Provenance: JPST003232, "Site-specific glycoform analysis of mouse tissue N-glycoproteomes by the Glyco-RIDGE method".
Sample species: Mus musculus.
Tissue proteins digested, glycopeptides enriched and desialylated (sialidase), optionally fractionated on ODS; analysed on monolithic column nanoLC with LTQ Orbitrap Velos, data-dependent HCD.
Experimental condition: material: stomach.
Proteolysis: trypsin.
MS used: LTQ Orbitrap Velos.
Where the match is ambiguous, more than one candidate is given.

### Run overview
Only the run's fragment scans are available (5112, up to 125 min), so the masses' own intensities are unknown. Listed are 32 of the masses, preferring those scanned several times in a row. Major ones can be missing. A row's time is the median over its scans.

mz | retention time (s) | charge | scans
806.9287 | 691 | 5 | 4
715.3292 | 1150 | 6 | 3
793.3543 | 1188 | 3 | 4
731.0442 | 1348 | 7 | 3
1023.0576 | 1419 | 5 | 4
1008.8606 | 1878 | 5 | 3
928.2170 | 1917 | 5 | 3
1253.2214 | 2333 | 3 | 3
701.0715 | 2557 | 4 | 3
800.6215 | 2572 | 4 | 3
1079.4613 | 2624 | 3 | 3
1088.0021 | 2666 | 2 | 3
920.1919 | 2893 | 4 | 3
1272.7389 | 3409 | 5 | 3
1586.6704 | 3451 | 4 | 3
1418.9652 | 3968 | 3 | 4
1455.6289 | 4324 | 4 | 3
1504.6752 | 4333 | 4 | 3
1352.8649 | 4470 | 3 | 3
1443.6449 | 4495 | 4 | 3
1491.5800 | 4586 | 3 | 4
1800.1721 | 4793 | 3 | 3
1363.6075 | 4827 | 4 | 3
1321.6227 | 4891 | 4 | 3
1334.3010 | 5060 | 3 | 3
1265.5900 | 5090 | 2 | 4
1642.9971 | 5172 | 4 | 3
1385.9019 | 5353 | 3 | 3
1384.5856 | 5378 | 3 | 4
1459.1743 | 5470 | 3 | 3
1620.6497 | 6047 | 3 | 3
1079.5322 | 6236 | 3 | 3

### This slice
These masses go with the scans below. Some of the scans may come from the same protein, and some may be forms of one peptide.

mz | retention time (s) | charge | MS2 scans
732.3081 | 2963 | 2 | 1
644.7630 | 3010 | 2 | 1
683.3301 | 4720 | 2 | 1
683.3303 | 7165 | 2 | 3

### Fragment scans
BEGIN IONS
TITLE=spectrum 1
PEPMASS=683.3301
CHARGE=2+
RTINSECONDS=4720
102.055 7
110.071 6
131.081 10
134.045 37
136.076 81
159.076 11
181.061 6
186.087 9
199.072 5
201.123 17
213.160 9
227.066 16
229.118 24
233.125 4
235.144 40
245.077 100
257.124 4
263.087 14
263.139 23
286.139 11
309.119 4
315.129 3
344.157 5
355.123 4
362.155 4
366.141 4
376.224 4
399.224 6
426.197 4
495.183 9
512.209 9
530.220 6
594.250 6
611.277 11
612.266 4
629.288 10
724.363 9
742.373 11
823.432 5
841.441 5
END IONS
Fragment assignments: [(134.045, "y1"), (263.087, "y2"), (362.155, "y3"), (159.076, "b2"), (344.157, "b4"), (530.220, "b6"), (629.288, "b7"), (742.373, "b8"), (841.441, "b9"), (245.077, "y2-H2O"), (512.209, "b6-H2O"), (611.277, "b7-H2O"), (612.266, "b7-NH3"), (724.363, "b8-H2O"), (823.432, "b9-H2O"), (131.081, "a2"), (186.087, "int. GQ"), (201.123, "int. EV-CO"), (213.160, "int. VL"), (229.118, "int. EV"), (235.144, "int. VY-CO"), (257.124, "int. AGQ"), (263.139, "int. VY"), (286.139, "int. GEV"), (315.129, "int. QGE"), (376.224, "int. LVY"), (399.224, "int. GEVL"), (102.055, "immonium E"), (136.076, "immonium Y")]
Candidate sequences:
1) SAGQGEVLVYVED, 0.99

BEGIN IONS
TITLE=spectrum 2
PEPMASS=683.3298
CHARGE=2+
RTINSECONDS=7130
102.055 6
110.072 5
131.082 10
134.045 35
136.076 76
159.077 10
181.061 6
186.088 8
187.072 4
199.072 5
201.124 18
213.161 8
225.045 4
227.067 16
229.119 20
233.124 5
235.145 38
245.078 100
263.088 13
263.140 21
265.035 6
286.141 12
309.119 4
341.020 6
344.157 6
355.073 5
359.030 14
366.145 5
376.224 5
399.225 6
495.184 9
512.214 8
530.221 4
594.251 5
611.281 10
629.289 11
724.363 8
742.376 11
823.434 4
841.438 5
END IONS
The same precursor as scan 1, but 40 min later. Shared peaks include scan 1's b2, b4, b6, b7, b8, b9, y1 and y2.
Fragment assignments: [(134.045, "y1"), (263.088, "y2"), (159.077, "b2"), (344.157, "b4"), (530.221, "b6"), (629.289, "b7"), (742.376, "b8"), (841.438, "b9"), (245.078, "y2-H2O"), (512.214, "b6-H2O"), (611.281, "b7-H2O"), (724.363, "b8-H2O"), (823.434, "b9-H2O"), (131.082, "a2"), (186.088, "int. GQ"), (187.072, "int. GE"), (201.124, "int. EV-CO"), (213.161, "int. VL"), (229.119, "int. EV"), (235.145, "int. VY-CO"), (263.140, "int. VY"), (286.141, "int. GEV"), (376.224, "int. LVY"), (399.225, "int. GEVL"), (102.055, "immonium E"), (136.076, "immonium Y")]
Candidate sequences:
1) SAGQGEVLVYVED, 0.99

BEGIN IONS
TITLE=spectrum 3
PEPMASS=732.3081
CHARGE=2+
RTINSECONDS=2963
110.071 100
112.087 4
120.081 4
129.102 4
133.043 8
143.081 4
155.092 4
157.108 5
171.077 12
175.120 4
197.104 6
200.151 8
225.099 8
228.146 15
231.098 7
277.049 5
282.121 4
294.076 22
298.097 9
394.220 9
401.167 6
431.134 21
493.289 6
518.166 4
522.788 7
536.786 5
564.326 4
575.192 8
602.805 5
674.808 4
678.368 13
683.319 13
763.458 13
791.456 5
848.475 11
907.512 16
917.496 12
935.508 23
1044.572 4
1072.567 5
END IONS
Fragment assignments: [(294.076, "y2"), (431.134, "y3"), (518.166, "y4"), (575.192, "y5"), (228.146, "b2"), (394.220, "b4-H3PO4"), (493.289, "b5-H3PO4"), (564.326, "b6-H3PO4"), (678.368, "b7-H3PO4"), (791.456, "b8-H3PO4"), (848.475, "b9-H3PO4"), (935.508, "b10-H3PO4"), (1072.567, "b11-H3PO4"), (536.786, "b11-H3PO4^2+"), (200.151, "a2"), (683.319, "p-H3PO4^2+"), (197.104, "int. SH-CO"), (225.099, "int. SH"), (282.121, "int. GSH"), (298.097, "int. HC(+57.02)"), (110.071, "immonium H"), (112.087, "immonium R-NH3"), (133.043, "immonium C(cam)")]
Candidate sequences:
1) RAPS(+79.97)VANIGSHC(+57.02)D, 0.99

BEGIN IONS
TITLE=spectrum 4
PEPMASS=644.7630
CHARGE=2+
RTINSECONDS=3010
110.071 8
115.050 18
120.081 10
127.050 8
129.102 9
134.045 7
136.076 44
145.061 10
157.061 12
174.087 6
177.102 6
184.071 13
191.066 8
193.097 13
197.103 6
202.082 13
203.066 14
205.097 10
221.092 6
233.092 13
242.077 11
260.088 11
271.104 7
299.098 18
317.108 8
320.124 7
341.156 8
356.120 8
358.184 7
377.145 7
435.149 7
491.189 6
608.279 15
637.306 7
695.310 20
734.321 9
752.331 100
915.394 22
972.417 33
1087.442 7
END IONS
Fragment assignments: [(134.045, "y1"), (191.066, "y2"), (608.279, "y6"), (695.310, "y7"), (752.331, "y8"), (915.394, "y9"), (972.417, "y10"), (1087.442, "y11"), (115.050, "b2"), (202.082, "b3"), (317.108, "b4"), (320.124, "y3-H2O"), (377.145, "y4-H2O"), (734.321, "y8-H2O"), (184.071, "b3-H2O"), (299.098, "b4-H2O"), (356.120, "b5-H2O"), (174.087, "a3"), (127.050, "int. GS-H2O"), (145.061, "int. GS"), (177.102, "int. GF-CO"), (193.097, "int. GY-CO"), (203.066, "int. SD"), (205.097, "int. GF"), (221.092, "int. GY"), (242.077, "int. GSD-H2O"), (260.088, "int. GSD"), (358.184, "int. GSGR"), (120.081, "immonium F"), (136.076, "immonium Y")]
Candidate sequences:
1) GGSDGYGSGRGFGD, 0.99

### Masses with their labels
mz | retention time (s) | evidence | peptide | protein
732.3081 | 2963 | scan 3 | RAPS(+79.97)VANIGSHC(+57.02)D | Flna
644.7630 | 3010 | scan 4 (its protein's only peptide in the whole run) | GGSDGYGSGRGFGD | Hnrnpa2b1 (rests on one peptide)
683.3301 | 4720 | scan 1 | SAGQGEVLVYVED | Flna
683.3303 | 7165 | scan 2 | SAGQGEVLVYVED | Flna

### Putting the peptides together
- Scans 1, 2 and 3: 2 peptides of Filamin-A (Flna, Q8BTM8). These scans cover residues 310-322 and 2149-2161 of its 2647 residues.